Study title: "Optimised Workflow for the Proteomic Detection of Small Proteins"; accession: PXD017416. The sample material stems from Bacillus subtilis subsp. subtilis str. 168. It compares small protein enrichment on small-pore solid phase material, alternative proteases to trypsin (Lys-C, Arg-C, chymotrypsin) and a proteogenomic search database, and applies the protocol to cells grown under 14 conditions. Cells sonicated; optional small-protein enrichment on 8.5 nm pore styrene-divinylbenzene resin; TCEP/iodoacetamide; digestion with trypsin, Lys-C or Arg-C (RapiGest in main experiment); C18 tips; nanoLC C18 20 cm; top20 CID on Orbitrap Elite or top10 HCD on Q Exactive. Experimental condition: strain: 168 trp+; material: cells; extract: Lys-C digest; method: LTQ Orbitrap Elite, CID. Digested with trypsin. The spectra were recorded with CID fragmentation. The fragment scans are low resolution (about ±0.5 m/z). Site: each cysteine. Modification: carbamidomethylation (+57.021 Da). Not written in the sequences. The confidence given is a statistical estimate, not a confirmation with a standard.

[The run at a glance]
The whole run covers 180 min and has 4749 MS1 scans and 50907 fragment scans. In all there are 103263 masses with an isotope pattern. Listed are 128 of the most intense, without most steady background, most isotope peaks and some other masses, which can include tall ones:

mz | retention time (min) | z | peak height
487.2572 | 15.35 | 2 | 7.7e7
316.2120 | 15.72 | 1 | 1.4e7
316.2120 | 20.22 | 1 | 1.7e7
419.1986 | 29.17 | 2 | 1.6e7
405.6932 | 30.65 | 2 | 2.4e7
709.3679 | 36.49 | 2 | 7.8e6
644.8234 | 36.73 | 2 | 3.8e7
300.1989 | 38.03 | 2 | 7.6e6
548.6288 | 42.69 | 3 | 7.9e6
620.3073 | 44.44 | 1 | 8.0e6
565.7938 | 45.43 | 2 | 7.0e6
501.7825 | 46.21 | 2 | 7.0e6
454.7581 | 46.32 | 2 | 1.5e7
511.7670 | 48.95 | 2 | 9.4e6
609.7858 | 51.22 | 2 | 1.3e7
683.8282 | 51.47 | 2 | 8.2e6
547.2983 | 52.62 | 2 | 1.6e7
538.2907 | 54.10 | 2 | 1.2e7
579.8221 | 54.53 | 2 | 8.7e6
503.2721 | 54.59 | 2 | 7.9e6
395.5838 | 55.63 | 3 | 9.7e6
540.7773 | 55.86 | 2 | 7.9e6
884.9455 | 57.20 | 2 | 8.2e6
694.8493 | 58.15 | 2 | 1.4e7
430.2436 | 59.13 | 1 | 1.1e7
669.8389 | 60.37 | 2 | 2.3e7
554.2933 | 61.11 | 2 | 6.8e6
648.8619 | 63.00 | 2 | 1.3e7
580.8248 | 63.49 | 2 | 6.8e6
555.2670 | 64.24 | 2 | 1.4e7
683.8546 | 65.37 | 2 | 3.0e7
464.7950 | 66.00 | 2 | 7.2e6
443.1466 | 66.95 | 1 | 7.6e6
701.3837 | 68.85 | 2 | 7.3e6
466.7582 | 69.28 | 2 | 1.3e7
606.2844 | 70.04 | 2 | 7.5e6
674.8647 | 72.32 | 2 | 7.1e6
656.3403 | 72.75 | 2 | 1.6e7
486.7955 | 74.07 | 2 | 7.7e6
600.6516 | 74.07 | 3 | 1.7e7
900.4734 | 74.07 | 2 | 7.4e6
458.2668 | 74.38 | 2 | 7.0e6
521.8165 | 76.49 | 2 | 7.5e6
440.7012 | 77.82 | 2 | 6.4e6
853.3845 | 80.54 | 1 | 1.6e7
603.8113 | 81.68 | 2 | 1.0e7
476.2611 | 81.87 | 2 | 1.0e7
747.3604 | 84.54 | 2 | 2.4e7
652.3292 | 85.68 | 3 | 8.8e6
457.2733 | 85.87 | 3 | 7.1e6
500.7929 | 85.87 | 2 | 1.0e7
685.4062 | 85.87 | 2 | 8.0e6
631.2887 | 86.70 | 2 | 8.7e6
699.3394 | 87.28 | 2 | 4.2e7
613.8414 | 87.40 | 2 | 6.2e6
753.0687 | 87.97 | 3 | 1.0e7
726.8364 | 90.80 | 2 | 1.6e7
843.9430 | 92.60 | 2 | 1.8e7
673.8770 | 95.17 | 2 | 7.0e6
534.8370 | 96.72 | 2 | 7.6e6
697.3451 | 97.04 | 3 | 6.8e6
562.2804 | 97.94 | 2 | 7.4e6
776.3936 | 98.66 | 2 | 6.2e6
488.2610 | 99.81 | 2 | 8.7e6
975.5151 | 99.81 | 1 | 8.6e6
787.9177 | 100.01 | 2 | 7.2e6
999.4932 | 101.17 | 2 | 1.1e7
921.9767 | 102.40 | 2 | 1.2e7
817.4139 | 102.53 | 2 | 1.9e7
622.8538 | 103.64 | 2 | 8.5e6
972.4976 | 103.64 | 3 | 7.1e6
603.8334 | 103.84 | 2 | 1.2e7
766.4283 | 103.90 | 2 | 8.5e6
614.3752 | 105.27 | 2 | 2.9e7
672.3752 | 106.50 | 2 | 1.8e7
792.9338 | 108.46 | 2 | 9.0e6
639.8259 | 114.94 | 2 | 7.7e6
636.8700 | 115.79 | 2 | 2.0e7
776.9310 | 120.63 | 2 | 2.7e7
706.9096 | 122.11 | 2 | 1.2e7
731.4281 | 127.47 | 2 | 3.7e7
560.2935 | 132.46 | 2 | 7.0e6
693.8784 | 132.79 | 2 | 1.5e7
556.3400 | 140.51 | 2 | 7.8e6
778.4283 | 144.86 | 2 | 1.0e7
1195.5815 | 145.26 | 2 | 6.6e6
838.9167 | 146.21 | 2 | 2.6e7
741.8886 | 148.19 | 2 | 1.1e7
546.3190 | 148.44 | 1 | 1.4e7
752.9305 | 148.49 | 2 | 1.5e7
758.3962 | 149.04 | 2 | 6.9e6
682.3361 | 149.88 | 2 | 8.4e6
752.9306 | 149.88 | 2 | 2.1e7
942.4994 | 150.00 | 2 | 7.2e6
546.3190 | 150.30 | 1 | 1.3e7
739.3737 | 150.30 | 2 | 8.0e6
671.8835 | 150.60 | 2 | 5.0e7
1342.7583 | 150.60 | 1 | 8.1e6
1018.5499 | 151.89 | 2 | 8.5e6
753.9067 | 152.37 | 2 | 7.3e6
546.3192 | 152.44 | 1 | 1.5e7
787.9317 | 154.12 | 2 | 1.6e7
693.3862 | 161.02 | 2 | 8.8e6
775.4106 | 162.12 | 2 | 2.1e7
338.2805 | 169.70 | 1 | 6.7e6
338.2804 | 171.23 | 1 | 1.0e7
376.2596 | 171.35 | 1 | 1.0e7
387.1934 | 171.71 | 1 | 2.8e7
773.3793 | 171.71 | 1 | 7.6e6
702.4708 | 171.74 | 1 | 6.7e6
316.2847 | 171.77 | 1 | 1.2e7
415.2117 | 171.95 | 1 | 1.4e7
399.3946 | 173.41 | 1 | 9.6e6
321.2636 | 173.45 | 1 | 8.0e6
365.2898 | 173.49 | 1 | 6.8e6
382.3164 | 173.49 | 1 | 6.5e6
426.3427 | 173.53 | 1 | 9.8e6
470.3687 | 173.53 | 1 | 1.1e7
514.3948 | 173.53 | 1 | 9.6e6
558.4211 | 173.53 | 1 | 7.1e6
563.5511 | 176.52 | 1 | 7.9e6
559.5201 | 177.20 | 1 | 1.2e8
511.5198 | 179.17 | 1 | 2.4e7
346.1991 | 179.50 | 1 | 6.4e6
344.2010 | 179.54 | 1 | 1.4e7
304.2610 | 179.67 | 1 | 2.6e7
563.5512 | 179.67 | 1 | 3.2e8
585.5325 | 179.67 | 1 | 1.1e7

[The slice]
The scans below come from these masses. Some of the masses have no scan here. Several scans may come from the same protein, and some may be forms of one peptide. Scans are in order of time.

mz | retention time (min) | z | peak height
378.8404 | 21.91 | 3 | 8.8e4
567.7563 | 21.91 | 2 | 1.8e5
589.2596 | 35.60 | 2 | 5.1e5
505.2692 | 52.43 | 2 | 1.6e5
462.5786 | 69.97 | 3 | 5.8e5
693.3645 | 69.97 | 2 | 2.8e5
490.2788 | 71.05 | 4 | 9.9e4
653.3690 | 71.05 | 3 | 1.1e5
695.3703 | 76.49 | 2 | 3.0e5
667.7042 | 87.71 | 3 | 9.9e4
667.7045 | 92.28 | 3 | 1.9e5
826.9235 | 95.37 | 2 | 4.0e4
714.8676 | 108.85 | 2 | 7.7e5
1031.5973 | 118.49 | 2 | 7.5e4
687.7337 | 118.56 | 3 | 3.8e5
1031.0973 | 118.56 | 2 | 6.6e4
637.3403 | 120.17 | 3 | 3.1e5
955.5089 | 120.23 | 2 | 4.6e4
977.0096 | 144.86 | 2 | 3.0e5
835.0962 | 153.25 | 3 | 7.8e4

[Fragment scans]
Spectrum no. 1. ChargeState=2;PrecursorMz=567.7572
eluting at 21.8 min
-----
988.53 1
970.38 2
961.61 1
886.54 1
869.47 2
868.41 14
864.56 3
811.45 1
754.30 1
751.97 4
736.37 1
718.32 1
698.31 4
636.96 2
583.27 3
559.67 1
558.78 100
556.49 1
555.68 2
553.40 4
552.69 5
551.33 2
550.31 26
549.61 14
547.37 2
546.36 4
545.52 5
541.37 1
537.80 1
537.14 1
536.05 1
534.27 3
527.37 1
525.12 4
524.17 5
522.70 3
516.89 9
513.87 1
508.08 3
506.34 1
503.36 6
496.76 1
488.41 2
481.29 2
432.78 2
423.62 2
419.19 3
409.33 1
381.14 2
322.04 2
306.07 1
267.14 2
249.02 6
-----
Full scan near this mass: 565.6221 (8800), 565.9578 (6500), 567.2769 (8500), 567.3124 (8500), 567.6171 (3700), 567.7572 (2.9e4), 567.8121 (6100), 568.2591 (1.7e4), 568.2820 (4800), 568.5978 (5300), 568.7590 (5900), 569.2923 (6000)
ID: EHGLDSDAYK, very strong
From: Asparagine--tRNA ligase (asnS, P39772)
Fragment assignments:
  558.78 p-H2O++
  868.41 y8+
  249.02 b2-H2O+
  503.36 y9++
  524.17 a5+
  698.31 y6+
  583.27 y5+
  419.19 b4-H2O+
  534.27 b5-H2O+
  869.47 y8+ isotope
  267.14 b2+

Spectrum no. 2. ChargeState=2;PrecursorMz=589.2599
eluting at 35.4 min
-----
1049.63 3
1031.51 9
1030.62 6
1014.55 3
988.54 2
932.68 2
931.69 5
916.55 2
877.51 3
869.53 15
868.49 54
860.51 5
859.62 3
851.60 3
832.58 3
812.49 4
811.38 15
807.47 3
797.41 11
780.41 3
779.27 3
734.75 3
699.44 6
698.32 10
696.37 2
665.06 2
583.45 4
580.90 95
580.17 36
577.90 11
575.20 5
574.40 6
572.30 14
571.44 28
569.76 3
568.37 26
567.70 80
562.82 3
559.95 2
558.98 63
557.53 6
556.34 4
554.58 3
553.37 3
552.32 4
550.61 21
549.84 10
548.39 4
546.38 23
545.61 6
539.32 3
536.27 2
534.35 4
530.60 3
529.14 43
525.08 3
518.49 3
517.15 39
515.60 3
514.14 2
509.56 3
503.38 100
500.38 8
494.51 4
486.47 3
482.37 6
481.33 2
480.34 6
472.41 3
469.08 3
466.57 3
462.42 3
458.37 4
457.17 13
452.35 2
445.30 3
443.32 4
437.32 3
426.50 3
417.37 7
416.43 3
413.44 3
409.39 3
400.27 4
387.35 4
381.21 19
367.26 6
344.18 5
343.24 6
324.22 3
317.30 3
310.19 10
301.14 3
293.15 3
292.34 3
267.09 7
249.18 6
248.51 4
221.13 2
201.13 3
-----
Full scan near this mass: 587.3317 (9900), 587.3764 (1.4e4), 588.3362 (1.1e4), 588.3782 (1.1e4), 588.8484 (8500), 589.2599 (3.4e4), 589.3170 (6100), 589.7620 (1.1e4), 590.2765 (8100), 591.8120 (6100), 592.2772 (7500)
Compared with scan 1, the neutral mass is about 43.01 Da heavier. Shared peaks include scan 1's y6+, y8+ and y9++.
ID: (+43.01)-EHGLDSDAYK, weak
From: Asparagine--tRNA ligase (asnS, P39772), if the peptide is right
Fragment assignments:
  503.38 y9++
  868.49 y8+
  580.17 p-H2O++
  381.21 y3+
  869.53 y8+ isotope
  811.38 y7+
  797.41 b7+
  310.19 b2+ or y2+
  698.32 y6+
  1031.51 b9+
  480.34 b4+
  699.44 y6+ isotope
  367.26 b3+
  812.49 y7+ isotope
  452.35 a4+
  988.54 y9-NH3+
  481.33 b4+ isotope

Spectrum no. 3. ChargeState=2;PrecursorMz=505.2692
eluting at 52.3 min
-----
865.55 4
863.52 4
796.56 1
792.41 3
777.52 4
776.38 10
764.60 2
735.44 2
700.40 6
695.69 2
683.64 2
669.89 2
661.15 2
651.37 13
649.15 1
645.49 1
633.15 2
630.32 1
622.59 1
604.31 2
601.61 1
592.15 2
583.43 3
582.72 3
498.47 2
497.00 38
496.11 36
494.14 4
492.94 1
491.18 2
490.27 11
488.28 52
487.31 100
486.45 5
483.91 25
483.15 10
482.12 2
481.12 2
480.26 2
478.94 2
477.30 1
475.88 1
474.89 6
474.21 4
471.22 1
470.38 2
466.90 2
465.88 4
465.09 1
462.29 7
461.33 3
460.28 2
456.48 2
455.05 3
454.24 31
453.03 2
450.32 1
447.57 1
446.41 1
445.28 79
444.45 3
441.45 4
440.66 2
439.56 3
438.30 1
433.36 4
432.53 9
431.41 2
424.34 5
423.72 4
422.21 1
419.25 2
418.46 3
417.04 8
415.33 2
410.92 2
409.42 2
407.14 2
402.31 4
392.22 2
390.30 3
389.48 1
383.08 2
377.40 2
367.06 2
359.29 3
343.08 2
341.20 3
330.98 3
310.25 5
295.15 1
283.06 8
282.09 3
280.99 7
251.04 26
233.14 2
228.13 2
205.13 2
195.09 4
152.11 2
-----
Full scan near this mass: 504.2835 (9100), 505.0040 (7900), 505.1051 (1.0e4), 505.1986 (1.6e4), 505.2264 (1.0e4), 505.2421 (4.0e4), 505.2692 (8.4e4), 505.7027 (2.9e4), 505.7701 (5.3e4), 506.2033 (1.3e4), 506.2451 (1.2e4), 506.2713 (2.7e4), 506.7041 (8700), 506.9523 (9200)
ID: (+43.01)-TTINQVYK, moderate
From: Asparagine--tRNA ligase (asnS, P39772), if the peptide is right
Fragment assignments:
  496.11 p-H2O++
  651.37 y5+
  700.40 b6+
  310.25 y2+
  865.55 y7+
  863.52 b7+
  583.43 b5-H2O+
  341.20 b3-H2O+
  359.29 b3+
  228.13 b2-H2O+
  764.60 y6+

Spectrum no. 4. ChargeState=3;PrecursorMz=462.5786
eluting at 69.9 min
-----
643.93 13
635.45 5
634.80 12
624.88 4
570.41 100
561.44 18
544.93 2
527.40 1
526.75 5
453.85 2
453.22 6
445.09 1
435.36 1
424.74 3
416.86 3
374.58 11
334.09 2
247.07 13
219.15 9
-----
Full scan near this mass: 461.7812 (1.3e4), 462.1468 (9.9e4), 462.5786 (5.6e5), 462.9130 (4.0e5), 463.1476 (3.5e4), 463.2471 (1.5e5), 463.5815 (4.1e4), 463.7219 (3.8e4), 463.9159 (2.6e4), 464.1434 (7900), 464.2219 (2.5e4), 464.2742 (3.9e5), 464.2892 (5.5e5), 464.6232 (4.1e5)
ID: VFSFGPTFRAEK, very strong
From: Asparagine--tRNA ligase (asnS, P39772)
Fragment assignments:
  570.41 y10++
  561.44 y10-H2O++
  643.93 y11++
  247.07 b2+
  634.80 y11-H2O++
  374.58 y10-H2O+++
  219.15 a2+
  526.75 y9++
  424.74 y7++
  334.09 b3+

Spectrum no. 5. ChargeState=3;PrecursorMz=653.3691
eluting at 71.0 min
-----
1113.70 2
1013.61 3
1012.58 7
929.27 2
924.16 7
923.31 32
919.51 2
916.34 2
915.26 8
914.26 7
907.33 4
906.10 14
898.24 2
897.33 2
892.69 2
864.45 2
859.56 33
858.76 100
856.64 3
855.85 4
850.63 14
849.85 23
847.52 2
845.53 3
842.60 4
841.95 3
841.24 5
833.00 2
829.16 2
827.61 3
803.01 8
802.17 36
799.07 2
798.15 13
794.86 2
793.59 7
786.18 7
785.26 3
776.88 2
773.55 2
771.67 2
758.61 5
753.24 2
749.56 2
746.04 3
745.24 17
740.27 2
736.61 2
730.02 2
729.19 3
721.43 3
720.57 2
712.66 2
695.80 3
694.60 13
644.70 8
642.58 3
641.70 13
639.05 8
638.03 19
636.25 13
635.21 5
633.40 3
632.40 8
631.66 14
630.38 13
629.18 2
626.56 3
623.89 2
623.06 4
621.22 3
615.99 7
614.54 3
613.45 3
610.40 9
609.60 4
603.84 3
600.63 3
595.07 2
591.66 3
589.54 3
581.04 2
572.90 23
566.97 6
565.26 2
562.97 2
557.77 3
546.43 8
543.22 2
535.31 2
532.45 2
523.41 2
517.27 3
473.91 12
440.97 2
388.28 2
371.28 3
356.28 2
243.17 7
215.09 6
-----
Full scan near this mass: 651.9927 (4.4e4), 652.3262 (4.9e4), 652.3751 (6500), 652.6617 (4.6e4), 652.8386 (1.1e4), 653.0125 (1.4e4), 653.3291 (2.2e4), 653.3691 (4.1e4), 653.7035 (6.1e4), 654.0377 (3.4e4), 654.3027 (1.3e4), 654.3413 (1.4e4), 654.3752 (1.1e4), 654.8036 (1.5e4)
ID: IELNTLGRDTSKLEQIK, very strong
From: Asparagine--tRNA ligase (asnS, P39772)
Fragment assignments:
  858.76 y15++
  802.17 y14++
  923.31 y16++
  572.90 y15+++
  849.85 b15++ or y15-H2O++
  638.03 y11++
  745.24 y13++
  630.38 y5+
  694.60 y12++
  473.91 y8++
  1012.58 b9+
  215.09 a2+
  758.61 y6+
  845.53 y7+
  1013.61 b9+ isotope
  517.27 y4+
  388.28 y3+

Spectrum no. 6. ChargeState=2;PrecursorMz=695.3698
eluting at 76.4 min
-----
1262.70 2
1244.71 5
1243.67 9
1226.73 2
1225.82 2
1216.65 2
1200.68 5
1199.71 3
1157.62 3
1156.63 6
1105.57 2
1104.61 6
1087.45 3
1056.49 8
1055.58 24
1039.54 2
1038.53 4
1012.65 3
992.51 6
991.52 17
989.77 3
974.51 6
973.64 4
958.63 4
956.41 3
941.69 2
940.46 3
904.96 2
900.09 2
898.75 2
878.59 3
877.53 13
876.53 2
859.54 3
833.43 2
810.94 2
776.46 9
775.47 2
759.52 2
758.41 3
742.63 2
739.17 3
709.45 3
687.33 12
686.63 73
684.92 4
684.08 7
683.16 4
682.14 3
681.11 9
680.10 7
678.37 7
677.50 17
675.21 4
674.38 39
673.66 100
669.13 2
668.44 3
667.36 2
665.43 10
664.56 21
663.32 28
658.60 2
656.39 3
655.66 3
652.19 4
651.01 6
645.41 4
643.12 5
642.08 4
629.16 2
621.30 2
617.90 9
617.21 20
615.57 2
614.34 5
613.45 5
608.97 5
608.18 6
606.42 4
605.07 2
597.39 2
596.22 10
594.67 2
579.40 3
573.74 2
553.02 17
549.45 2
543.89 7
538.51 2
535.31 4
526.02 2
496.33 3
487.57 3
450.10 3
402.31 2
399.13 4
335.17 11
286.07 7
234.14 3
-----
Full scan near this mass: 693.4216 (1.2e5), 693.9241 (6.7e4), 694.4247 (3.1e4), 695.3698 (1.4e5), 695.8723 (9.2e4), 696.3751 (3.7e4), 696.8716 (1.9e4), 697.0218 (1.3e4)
ID: (+43.01)-IELNTLGRDTSK, strong
From: Asparagine--tRNA ligase (asnS, P39772)
Fragment assignments:
  686.63 p-H2O++
  663.32 y6+
  1055.58 b9+
  617.21 y11++
  991.52 y9+
  553.02 y10++
  877.53 y8+
  687.33 p-NH3++
  335.17 y3+
  596.22 b5-H2O+
  1243.67 b11+
  776.46 y7+
  1056.49 b9+ isotope
  286.07 b2+
  1104.61 y10+
  1156.63 b10+
  992.51 y9+ isotope
  974.51 y9-NH3+
  1244.71 b11+ isotope
  614.34 b5+
  606.42 y5+
  645.41 y6-H2O+
  1038.53 b9-NH3+
  859.54 y8-H2O+
  234.14 y2+
  940.46 b8+
  878.59 y8+ isotope
  1157.62 b10+ isotope
  758.41 y7-H2O+
  709.45 b6-H2O+
  1105.57 y10+ isotope
  1039.54 b9-NH3+ isotope
  1216.65 y11-NH3+

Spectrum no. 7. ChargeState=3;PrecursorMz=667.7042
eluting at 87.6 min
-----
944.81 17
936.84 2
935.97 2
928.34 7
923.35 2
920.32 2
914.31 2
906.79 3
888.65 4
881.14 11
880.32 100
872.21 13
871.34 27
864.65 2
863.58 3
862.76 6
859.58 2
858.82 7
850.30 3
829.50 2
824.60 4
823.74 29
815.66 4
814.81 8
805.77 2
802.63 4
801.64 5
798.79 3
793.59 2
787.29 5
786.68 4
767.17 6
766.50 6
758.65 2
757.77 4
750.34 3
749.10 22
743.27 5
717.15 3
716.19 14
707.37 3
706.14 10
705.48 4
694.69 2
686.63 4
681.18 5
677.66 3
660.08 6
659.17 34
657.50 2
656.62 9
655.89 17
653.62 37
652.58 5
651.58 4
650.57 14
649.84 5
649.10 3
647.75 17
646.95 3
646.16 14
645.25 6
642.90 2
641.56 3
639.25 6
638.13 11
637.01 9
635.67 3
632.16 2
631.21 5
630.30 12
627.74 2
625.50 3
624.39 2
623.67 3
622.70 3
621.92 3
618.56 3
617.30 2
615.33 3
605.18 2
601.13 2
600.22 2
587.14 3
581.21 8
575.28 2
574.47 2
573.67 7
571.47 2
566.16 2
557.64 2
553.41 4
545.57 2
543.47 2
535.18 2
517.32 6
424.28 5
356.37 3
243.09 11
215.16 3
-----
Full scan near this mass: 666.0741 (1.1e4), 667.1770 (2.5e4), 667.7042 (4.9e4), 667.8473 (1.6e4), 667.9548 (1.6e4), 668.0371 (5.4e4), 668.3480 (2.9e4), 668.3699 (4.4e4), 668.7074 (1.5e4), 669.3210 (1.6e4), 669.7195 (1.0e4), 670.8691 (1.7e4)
Relative to scan 5, this peptide measures about 43.01 Da heavier. The peaks in common include scan 5's y4+ and y5+. Moved by the same mass, divided by the ion's charge: scan 5's y11++ to 659.17, y12++ to 716.19, y14++ to 823.74, y15++ to 880.32, y16++ to 944.81.
ID: IELNTLGRDTSK(+43.01)LEQIK, strong
From: Asparagine--tRNA ligase (asnS, P39772)
Fragment assignments:
  880.32 y15++
  659.17 y11++
  823.74 y14++
  944.81 y16++
  716.19 y12++
  650.57 y11-H2O++
  630.30 y5+
  243.09 b2+
  517.32 y4+
  631.21 y5+ isotope
  356.37 b3+

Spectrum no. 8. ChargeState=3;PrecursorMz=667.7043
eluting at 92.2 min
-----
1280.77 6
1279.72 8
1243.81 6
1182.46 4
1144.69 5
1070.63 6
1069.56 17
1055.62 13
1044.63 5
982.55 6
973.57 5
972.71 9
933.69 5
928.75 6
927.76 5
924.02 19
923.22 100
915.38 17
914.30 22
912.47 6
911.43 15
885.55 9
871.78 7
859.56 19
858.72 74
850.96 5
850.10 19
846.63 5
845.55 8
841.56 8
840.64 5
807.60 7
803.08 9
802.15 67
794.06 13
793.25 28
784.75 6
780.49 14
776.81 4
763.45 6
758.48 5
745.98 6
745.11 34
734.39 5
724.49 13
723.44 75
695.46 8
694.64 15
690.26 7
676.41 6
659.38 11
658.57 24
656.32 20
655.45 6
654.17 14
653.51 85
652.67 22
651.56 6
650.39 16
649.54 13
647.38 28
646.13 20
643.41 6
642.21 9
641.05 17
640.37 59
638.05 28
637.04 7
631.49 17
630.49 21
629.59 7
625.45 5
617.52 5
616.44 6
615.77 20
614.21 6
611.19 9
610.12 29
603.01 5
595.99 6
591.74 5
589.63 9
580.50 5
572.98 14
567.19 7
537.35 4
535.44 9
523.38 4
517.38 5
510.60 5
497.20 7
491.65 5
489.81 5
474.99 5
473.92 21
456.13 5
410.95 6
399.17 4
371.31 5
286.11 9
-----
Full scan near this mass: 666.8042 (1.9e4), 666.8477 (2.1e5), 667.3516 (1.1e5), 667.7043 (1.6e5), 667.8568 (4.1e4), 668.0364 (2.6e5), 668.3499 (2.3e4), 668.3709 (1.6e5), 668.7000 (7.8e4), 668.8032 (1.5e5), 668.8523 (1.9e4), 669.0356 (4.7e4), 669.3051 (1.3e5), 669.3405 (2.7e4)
Against scan 5, this peptide measures about 43.01 Da heavier. Recurring here: that scan's y8++, y11++, y12++, y13++, y14++, y15++, y15+++ and y16++. Moved by the same mass: scan 5's b9+ to 1055.62.
ID: (+43.01)-IELNTLGRDTSKLEQIK, moderate
From: Asparagine--tRNA ligase (asnS, P39772), if the peptide is right
Fragment assignments:
  923.22 y16++
  858.72 y15++
  802.15 y14++
  745.11 y13++
  638.05 y11++
  630.49 y5+
  473.92 y8++
  694.64 y12++
  572.98 y15+++
  1055.62 b9+
  286.11 b2+
  845.55 y7+
  807.60 b14++
  614.21 b5+
  1243.81 b11+
  517.38 y4+
  758.48 y6+
  846.63 y7+ isotope
  399.17 b3+

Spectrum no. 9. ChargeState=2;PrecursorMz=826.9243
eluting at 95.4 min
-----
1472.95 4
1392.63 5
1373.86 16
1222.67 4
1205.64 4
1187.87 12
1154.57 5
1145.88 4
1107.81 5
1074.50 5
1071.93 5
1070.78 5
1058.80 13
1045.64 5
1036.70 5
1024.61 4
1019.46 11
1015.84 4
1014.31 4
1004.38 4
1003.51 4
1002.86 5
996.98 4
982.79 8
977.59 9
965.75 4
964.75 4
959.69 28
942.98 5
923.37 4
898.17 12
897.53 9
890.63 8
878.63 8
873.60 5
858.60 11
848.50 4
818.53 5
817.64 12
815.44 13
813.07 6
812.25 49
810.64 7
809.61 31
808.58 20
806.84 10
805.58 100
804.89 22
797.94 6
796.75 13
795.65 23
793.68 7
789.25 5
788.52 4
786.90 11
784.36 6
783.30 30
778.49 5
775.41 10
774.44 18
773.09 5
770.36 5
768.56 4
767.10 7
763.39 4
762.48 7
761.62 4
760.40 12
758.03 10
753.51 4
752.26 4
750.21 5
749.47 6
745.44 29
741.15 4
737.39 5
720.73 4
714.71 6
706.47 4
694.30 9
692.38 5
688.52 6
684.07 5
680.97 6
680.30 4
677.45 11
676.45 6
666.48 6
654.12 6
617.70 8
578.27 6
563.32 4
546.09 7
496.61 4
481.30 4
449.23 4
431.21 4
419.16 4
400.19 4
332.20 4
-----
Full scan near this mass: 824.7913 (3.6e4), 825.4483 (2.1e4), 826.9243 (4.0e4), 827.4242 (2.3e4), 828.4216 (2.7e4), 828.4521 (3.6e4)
ID: (+43.01)-HVGEEVTIGAWVANK, strong
From: Asparagine--tRNA ligase (asnS, P39772)
Fragment assignments:
  745.44 y7+
  959.69 y9+
  795.65 b7+
  1373.86 y13+
  1058.80 y10+
  796.75 b7+ isotope
  1187.87 y11+
  858.60 y8+
  694.30 b6+
  890.63 b8-H2O+
  617.70 y5+
  666.48 a6+
  688.52 y6+
  676.45 b6-H2O+
  1036.70 b10+
  965.75 b9+
  1472.95 y14+
  1222.67 b11+
  332.20 y3+

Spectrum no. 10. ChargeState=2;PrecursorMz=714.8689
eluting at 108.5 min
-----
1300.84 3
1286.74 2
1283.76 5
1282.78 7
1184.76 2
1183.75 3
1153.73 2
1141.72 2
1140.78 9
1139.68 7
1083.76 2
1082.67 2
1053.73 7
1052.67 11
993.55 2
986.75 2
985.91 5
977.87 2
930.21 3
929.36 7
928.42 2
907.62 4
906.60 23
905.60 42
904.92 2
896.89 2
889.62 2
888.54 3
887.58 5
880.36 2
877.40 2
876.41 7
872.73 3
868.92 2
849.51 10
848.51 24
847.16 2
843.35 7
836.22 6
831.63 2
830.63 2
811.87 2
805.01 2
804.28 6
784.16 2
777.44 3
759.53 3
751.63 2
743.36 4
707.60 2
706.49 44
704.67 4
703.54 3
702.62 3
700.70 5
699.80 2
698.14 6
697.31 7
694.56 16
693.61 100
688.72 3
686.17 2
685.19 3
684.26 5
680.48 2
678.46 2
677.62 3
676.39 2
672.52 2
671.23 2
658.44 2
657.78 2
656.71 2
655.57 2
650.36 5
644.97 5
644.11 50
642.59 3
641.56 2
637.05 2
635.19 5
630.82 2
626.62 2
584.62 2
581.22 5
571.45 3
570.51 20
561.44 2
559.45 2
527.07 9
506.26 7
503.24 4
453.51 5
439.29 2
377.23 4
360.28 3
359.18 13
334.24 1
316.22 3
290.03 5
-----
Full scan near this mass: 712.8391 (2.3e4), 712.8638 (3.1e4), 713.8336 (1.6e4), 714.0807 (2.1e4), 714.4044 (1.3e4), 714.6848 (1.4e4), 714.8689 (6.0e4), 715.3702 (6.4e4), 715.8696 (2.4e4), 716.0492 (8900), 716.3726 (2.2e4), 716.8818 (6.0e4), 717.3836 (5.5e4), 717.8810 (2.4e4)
Relative to scan 4, this peptide measures about 43.01 Da heavier. Recurring here: that scan's y9++, y10++ and y11++. Shifted by that mass: scan 4's b3+ to 377.23.
ID: (+43.01)-VFSFGPTFRAEK, strong
From: Asparagine--tRNA ligase (asnS, P39772)
Fragment assignments:
  644.11 y11++
  905.60 y8+
  848.51 y7+
  906.60 y8+ isotope
  570.51 y10++
  359.18 b3-H2O+
  1052.67 y9+
  849.51 y7+ isotope
  527.07 y9++
  1139.68 y10+
  1053.73 y9+ isotope
  506.26 b4-H2O+
  1282.78 b11+
  1283.76 b11+ isotope
  887.58 y8-H2O+
  377.23 b3+
  1082.67 b9+
  1153.73 b10+
  678.46 b6+

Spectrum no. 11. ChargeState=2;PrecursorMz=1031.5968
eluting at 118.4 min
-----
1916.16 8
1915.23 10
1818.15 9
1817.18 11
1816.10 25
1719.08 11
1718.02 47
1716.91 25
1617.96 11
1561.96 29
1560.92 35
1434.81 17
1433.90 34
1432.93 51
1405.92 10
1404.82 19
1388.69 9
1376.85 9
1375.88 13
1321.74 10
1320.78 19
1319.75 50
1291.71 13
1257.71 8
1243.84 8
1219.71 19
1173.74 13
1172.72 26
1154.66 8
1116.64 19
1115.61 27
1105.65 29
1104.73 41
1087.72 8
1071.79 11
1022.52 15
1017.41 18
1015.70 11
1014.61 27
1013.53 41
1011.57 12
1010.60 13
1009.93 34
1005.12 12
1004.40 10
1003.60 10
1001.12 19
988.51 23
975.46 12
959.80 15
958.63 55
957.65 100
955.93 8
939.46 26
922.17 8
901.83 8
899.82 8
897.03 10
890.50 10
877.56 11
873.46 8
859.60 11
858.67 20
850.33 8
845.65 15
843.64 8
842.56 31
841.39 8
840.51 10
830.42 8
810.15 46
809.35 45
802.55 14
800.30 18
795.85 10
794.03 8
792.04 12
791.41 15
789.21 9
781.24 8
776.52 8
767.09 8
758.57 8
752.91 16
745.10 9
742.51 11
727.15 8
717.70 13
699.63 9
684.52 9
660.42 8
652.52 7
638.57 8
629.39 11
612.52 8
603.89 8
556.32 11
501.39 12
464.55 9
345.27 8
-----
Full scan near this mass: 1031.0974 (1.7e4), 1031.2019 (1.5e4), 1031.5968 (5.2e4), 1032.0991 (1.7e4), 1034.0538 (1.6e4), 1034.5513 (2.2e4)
ID: IAFLQLRDGTGFIQGVVVK selected as M+1, very strong
From: Asparagine--tRNA ligase (asnS, P39772)
Fragment assignments:
  957.65 b8+
  958.63 b8+ isotope
  1432.93 b13+
  1319.75 b12+
  809.35 y15++ or b15++
  1104.73 y11+
  1560.92 b14+
  1433.90 b13+ isotope
  842.56 b7+
  1561.96 b14+ isotope
  1105.65 y11+ isotope
  1115.61 b10+
  1172.72 b11+
  1816.10 b17+
  1716.91 b16+
  1320.78 b12+ isotope
  1116.64 b10+ isotope
  1404.82 a13+
  1219.71 y12+
  1173.74 b11+ isotope
  1375.88 y13+
  501.39 y5+
  742.51 y7+
  629.39 y6+
  1817.18 b17+ isotope
  1617.96 b15+
  556.32 b5-NH3+
  1915.23 b18+
  745.10 y14++
  1376.85 y13+ isotope
  1916.16 b18+ isotope
  660.42 b12++
  843.64 b7+ isotope
  1154.66 b11-H2O+
  345.27 y3+
  612.52 y6-NH3+

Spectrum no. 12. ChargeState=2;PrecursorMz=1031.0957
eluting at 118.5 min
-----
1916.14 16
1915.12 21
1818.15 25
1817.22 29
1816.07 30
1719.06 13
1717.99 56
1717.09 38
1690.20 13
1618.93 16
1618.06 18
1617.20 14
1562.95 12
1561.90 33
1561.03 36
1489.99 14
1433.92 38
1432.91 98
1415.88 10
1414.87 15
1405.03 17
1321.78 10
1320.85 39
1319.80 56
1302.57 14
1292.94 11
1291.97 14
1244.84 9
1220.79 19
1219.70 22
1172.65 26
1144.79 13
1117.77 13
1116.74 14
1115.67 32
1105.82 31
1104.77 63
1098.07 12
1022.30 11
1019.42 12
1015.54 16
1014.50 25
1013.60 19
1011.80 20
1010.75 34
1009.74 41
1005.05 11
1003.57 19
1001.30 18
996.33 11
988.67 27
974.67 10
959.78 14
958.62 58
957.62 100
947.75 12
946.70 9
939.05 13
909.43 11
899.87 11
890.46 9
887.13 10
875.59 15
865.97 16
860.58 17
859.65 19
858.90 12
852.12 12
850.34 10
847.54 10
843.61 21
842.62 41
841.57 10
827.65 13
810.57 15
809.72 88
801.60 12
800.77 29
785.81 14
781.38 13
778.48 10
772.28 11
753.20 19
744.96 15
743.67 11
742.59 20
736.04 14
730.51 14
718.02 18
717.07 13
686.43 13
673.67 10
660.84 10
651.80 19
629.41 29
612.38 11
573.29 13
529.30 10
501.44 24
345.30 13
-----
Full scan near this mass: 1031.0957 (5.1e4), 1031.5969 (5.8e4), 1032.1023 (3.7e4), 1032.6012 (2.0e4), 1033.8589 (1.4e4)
ID: IAFLQLRDGTGFIQGVVVK, very strong
From: Asparagine--tRNA ligase (asnS, P39772)
Fragment assignments:
  957.62 b8+
  1432.91 b13+
  1104.77 y11+
  958.62 b8+ isotope
  1319.80 b12+
  842.62 b7+
  1320.85 b12+ isotope
  1717.09 b16+
  1433.92 b13+ isotope
  1561.03 b14+
  1561.90 b14+ isotope
  1115.67 b10+
  1105.82 y11+ isotope
  1816.07 b17+
  1817.22 b17+ isotope
  629.41 y6+
  1172.65 b11+
  501.44 y5+
  1219.70 y12+
  1915.12 b18+
  843.61 b7+ isotope
  742.59 y7+
  1220.79 y12+ isotope
  1618.06 b15+
  1618.93 b15+ isotope
  1916.14 b18+ isotope
  1414.87 b13-H2O+
  1116.74 b10+ isotope
  686.43 b6+
  345.30 y3+
  573.29 b5+
  743.67 y7+ isotope
  1022.30 p-H2O++
  974.67 y18++
  946.70 y9+

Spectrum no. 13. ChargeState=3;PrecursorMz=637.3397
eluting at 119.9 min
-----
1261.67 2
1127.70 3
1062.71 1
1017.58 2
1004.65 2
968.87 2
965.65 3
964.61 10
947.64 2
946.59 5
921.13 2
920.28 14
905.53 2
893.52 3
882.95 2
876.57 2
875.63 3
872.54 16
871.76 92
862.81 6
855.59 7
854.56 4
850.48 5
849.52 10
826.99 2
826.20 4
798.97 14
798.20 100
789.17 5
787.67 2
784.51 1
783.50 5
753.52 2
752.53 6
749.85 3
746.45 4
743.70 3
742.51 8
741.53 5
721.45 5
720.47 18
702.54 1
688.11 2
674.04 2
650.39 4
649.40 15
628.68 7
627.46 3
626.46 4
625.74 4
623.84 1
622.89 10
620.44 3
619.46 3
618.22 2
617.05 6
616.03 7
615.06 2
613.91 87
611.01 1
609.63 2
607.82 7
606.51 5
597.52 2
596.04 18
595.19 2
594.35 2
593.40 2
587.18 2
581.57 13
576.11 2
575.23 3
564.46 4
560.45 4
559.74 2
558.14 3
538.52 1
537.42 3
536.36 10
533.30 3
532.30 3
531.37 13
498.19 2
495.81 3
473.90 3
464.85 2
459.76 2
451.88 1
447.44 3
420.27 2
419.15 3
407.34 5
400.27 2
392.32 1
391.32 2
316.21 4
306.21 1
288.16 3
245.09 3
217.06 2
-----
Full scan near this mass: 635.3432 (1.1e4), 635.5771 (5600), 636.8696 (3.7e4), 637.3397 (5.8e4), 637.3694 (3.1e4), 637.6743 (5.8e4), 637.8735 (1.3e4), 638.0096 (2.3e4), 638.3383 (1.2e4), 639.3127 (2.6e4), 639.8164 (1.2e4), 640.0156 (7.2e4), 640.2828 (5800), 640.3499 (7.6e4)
ID: APFPRITYDEAIEFLK, very strong
From: Asparagine--tRNA ligase (asnS, P39772)
Fragment assignments:
  798.20 y13++
  871.76 y14++
  613.91 y15+++
  720.47 y6+
  596.04 b10++
  649.40 y5+
  920.28 y15++
  581.57 y14+++
  531.37 b9++
  964.61 y8+
  536.36 y4+
  849.52 y7+
  752.53 b13++
  721.45 y6+ isotope
  946.59 b8+
  850.48 y7+ isotope
  783.50 b7+
  407.34 y3+
  650.39 y5+ isotope
  316.21 b3+
  564.46 y9++
  1127.70 y9+
  965.65 y8+ isotope
  288.16 a3+
  537.42 y4+ isotope
  947.64 b8+ isotope
  1261.67 b11+
  784.51 b7+ isotope

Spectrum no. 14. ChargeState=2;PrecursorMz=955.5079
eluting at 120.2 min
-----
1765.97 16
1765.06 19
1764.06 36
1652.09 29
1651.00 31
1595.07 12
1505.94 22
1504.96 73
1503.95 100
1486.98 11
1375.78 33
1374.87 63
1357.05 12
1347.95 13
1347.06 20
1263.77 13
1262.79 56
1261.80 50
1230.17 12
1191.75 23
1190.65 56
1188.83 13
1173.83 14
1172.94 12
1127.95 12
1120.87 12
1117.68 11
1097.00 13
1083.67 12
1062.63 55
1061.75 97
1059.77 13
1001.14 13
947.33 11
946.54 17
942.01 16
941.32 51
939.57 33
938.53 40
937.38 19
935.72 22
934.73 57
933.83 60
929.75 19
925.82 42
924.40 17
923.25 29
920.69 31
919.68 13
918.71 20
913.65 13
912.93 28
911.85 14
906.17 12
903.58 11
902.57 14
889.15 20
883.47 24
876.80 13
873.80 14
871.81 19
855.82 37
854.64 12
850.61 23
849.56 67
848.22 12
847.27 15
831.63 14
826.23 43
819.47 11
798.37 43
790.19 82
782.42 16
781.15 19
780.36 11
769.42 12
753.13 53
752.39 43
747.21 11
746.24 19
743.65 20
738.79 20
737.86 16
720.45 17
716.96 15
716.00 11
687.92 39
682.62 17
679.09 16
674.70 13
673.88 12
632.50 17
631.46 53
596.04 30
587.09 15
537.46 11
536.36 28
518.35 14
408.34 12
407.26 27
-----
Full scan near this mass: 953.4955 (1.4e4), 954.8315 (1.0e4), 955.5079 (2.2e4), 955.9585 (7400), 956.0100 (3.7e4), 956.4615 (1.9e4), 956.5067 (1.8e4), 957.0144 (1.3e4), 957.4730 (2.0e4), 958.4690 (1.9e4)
The same neutral mass as scan 13, at another charge and at about the same time. Shared peaks include scan 13's b10++, b11+, y3+, y4+, y6+, y7+, y13++ and y14++.
ID: APFPRITYDEAIEFLK, very strong
From: Asparagine--tRNA ligase (asnS, P39772)
Fragment assignments:
  1503.95 b13+
  1061.75 b9+
  1504.96 b13+ isotope
  849.56 y7+
  1374.87 b12+
  1190.65 b10+
  1062.63 b9+ isotope
  631.46 b11++ or y5-H2O+
  1261.80 b11+
  826.23 b14++
  798.37 y13++
  1764.06 b15+
  1375.78 b12+ isotope
  1651.00 b14+
  596.04 b10++
  1652.09 b14+ isotope
  536.36 y4+
  407.26 y3+
  1191.75 b10+ isotope
  850.61 y7+ isotope
  871.81 y14++
  1765.06 b15+ isotope
  682.62 b6+
  720.45 y6+
  831.63 y7-H2O+
  518.35 y4-H2O+
  1595.07 y13+
  537.46 y4+ isotope

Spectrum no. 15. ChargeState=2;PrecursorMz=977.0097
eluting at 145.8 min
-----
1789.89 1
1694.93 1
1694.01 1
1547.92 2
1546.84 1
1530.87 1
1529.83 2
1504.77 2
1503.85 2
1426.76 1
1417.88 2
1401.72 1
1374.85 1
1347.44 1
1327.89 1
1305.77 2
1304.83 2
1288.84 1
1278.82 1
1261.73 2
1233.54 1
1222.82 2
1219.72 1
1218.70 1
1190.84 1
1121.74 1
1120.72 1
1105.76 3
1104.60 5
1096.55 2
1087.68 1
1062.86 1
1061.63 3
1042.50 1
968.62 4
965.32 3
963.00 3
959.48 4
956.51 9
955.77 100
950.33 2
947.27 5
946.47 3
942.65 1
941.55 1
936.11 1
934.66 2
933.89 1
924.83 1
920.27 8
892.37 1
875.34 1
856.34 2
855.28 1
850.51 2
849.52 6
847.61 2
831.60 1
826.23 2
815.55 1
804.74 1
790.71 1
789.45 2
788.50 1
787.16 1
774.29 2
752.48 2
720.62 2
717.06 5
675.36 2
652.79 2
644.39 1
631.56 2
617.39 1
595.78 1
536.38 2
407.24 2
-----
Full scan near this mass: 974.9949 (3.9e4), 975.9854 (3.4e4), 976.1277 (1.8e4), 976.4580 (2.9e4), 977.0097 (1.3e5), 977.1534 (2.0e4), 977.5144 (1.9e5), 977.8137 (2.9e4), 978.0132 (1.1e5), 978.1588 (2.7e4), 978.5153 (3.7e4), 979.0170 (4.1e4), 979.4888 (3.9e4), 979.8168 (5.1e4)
Compared with scan 14, this peptide measures about 43.00 Da heavier. Recurring here: scan 14's y4+ and y7+. Shifted by that mass, divided by the ion's charge: that scan's b9+ to 1104.60, b11+ to 1304.83, b14++ to 847.61.
ID: (+43.01)-APFPRITYDEAIEFLK, moderate
From: Asparagine--tRNA ligase (asnS, P39772), if the peptide is right
Fragment assignments:
  920.27 y15++
  849.52 y7+
  1104.60 b9+
  1105.76 b9+ isotope
  946.47 y8-H2O+
  847.61 b14++
  536.38 y4+
  1304.83 b11+
  652.79 b11++
  850.51 y7+ isotope
  1305.77 b11+ isotope

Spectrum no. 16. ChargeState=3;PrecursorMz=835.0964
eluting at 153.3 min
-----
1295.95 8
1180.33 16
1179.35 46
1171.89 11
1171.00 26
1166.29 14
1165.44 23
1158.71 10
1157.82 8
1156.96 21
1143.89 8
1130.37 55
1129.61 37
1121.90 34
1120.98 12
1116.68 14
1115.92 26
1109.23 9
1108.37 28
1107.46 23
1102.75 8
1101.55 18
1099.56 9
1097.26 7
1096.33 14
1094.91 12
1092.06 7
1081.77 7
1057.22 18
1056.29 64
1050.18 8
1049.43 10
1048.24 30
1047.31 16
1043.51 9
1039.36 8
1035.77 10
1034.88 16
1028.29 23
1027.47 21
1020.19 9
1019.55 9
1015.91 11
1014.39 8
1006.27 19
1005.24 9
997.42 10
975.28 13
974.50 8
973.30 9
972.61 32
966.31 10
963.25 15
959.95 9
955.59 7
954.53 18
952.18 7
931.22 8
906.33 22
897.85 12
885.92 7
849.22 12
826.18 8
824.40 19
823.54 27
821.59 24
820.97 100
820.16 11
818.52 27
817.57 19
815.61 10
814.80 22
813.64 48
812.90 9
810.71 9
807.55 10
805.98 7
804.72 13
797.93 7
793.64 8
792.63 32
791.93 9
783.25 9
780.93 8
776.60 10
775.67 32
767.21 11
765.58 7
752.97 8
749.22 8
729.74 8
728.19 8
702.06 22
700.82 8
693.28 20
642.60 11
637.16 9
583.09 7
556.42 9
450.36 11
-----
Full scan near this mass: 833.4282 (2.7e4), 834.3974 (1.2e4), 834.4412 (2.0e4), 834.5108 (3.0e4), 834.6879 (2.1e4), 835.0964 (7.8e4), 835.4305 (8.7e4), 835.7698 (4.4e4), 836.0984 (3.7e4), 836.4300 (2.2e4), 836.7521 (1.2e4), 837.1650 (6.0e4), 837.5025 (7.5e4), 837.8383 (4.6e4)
ID: (+43.01)-IRNEIIRATYEFFNNEGFVK, moderate
From: Asparagine--tRNA ligase (asnS, P39772), if the peptide is right
Fragment assignments:
  1056.29 b17++
  1179.35 b19++
  1129.61 b18++
  775.67 b12++
  702.06 b11++
  1027.47 b16++
  954.53 y8+
  1101.55 y9+
  963.25 b15++
  1096.33 y18++
  849.22 b13++
  450.36 y4+
  807.55 y7+
  783.25 y13++ or y19+++
  1039.36 y17++
  955.59 y8+ isotope

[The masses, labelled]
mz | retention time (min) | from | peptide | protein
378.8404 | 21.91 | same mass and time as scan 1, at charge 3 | EHGLDSDAYK | asnS
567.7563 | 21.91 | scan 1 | EHGLDSDAYK | asnS
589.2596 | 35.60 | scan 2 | (+43.01)-EHGLDSDAYK (uncertain) | asnS, if the peptide is right
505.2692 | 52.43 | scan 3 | (+43.01)-TTINQVYK (uncertain) | asnS, if the peptide is right
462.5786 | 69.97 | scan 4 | VFSFGPTFRAEK | asnS
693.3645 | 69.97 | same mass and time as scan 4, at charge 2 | VFSFGPTFRAEK | asnS
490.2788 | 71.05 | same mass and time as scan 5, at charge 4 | IELNTLGRDTSKLEQIK | asnS
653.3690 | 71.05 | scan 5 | IELNTLGRDTSKLEQIK | asnS
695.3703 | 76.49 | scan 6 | (+43.01)-IELNTLGRDTSK | asnS
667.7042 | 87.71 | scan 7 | IELNTLGRDTSK(+43.01)LEQIK | asnS
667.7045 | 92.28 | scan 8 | (+43.01)-IELNTLGRDTSKLEQIK (uncertain) | asnS, if the peptide is right
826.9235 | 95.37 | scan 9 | (+43.01)-HVGEEVTIGAWVANK | asnS
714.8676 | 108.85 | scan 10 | (+43.01)-VFSFGPTFRAEK | asnS
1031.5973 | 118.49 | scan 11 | IAFLQLRDGTGFIQGVVVK selected as M+1 | asnS
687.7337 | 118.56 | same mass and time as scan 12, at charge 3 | IAFLQLRDGTGFIQGVVVK | asnS
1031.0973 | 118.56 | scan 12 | IAFLQLRDGTGFIQGVVVK | asnS
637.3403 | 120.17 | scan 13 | APFPRITYDEAIEFLK | asnS
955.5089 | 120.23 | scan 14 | APFPRITYDEAIEFLK | asnS
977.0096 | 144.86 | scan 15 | (+43.01)-APFPRITYDEAIEFLK (uncertain) | asnS, if the peptide is right
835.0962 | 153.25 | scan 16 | (+43.01)-IRNEIIRATYEFFNNEGFVK (uncertain) | asnS, if the peptide is right

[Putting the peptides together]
- Scans 1, 4, 5, 6, 7, 9, 10, 11, 12, 13 and 14: 7 peptides of Asparagine--tRNA ligase (asnS, P39772). These scans cover residues 11-25, 31-49, 198-209, 255-287 and 373-382 of its 430 residues. Scans 2, 3, 8, 15 and 16 may belong here too.